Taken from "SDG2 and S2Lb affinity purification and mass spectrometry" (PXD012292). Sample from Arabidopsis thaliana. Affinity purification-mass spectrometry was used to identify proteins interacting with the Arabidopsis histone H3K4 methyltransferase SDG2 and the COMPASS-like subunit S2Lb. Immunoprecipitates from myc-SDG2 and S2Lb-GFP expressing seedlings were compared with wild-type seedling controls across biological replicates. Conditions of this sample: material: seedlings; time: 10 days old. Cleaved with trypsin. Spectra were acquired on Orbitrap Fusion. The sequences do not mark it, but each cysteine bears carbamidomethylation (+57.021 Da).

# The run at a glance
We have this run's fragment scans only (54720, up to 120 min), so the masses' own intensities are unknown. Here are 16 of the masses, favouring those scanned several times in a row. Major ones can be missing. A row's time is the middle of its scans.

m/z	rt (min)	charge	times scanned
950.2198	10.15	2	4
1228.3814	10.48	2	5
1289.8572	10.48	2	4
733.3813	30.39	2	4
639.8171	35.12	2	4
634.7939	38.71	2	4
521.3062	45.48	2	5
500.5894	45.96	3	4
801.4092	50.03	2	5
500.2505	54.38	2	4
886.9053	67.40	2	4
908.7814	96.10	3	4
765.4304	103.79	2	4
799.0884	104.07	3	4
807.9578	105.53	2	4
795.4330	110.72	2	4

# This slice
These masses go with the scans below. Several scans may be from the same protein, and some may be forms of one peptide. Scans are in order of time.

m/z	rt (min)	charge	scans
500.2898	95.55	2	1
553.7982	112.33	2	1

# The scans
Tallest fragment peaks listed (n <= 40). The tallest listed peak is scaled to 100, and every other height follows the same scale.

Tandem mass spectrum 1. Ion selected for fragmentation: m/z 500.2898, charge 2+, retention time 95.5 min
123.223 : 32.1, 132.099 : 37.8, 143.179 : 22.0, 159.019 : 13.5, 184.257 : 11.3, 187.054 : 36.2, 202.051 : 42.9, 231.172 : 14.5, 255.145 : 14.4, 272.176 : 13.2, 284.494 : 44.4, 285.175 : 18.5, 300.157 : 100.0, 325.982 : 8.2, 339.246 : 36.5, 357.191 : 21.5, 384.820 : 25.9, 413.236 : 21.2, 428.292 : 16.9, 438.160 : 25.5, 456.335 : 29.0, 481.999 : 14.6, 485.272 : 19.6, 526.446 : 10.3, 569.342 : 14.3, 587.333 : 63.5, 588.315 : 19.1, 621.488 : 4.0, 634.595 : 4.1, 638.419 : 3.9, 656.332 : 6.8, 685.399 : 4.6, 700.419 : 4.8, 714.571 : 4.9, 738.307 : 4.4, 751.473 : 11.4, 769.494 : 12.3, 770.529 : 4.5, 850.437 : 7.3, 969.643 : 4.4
Possible sequences:
* DALIPTGTVI - good, 90%
Source protein: Glucose-1-phosphate adenylyltransferase small subunit, chloroplastic (APS1, P55228)
Fragment matches:
123.223 : 32.1 "none", 132.099 : 37.8 "y1", 143.179 : 22.0 "none", 159.019 : 13.5 "none", 184.257 : 11.3 "none", 187.054 : 36.2 "none", 202.051 : 42.9 "none", 231.172 : 14.5 "y2", 255.145 : 14.4 "none", 272.176 : 13.2 "none", 284.494 : 44.4 "none", 285.175 : 18.5 "none", 300.157 : 100.0 "b3", 325.982 : 8.2 "none", 339.246 : 36.5 "none", 357.191 : 21.5 "none", 384.820 : 25.9 "none", 413.236 : 21.2 "b4", 428.292 : 16.9 "none", 438.160 : 25.5 "none", 456.335 : 29.0 "none", 481.999 : 14.6 "none", 485.272 : 19.6 "none", 526.446 : 10.3 "none", 569.342 : 14.3 "y6-H2O", 587.333 : 63.5 "y6", 588.315 : 19.1 "none", 621.488 : 4.0 "none", 634.595 : 4.1 "none", 638.419 : 3.9 "none", 656.332 : 6.8 "none", 685.399 : 4.6 "none", 700.419 : 4.8 "y7", 714.571 : 4.9 "none", 738.307 : 4.4 "none", 751.473 : 11.4 "none", 769.494 : 12.3 "none", 770.529 : 4.5 "none", 850.437 : 7.3 "b9-H2O", 969.643 : 4.4 "none"

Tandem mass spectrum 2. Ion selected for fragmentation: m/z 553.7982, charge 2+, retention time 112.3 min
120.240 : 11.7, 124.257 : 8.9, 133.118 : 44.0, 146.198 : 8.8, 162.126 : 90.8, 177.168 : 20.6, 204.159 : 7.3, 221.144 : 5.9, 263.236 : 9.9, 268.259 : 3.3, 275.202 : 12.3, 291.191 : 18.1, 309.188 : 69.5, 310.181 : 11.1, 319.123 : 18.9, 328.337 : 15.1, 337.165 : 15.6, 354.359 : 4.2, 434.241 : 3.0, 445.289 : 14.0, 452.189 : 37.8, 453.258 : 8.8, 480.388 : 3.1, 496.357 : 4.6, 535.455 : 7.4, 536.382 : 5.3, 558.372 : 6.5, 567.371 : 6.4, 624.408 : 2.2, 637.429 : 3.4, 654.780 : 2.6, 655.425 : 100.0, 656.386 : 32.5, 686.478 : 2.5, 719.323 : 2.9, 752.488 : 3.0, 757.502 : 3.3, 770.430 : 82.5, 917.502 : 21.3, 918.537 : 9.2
Possible sequences:
* [Acetyl]-FFDPLGLAGK - good, 85%
* something else - speculative, 15%
Source protein: Chlorophyll a-b binding protein, chloroplastic (AN1_LOCUS1714, A0A654EA44)
Fragment matches:
120.240 : 11.7 "none", 124.257 : 8.9 "none", 133.118 : 44.0 "none", 146.198 : 8.8 "none", 162.126 : 90.8 "none", 177.168 : 20.6 "none", 204.159 : 7.3 "none", 221.144 : 5.9 "none", 263.236 : 9.9 "none", 268.259 : 3.3 "none", 275.202 : 12.3 "none", 291.191 : 18.1 "none", 309.188 : 69.5 "none", 310.181 : 11.1 "none", 319.123 : 18.9 "none", 328.337 : 15.1 "none", 337.165 : 15.6 "b2", 354.359 : 4.2 "none", 434.241 : 3.0 "none", 445.289 : 14.0 "y5", 452.189 : 37.8 "b3", 453.258 : 8.8 "none", 480.388 : 3.1 "none", 496.357 : 4.6 "none", 535.455 : 7.4 "none", 536.382 : 5.3 "none", 558.372 : 6.5 "y6", 567.371 : 6.4 "none", 624.408 : 2.2 "none", 637.429 : 3.4 "none", 654.780 : 2.6 "none", 655.425 : 100.0 "y7", 656.386 : 32.5 "none", 686.478 : 2.5 "none", 719.323 : 2.9 "b6", 752.488 : 3.0 "none", 757.502 : 3.3 "none", 770.430 : 82.5 "y8", 917.502 : 21.3 "y9", 918.537 : 9.2 "none"

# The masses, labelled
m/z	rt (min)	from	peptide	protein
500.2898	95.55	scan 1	DALIPTGTVI	APS1
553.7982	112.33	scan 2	[Acetyl]-FFDPLGLAGK	Chlorophyll a-b binding protein, chloroplastic (A0A654EA44)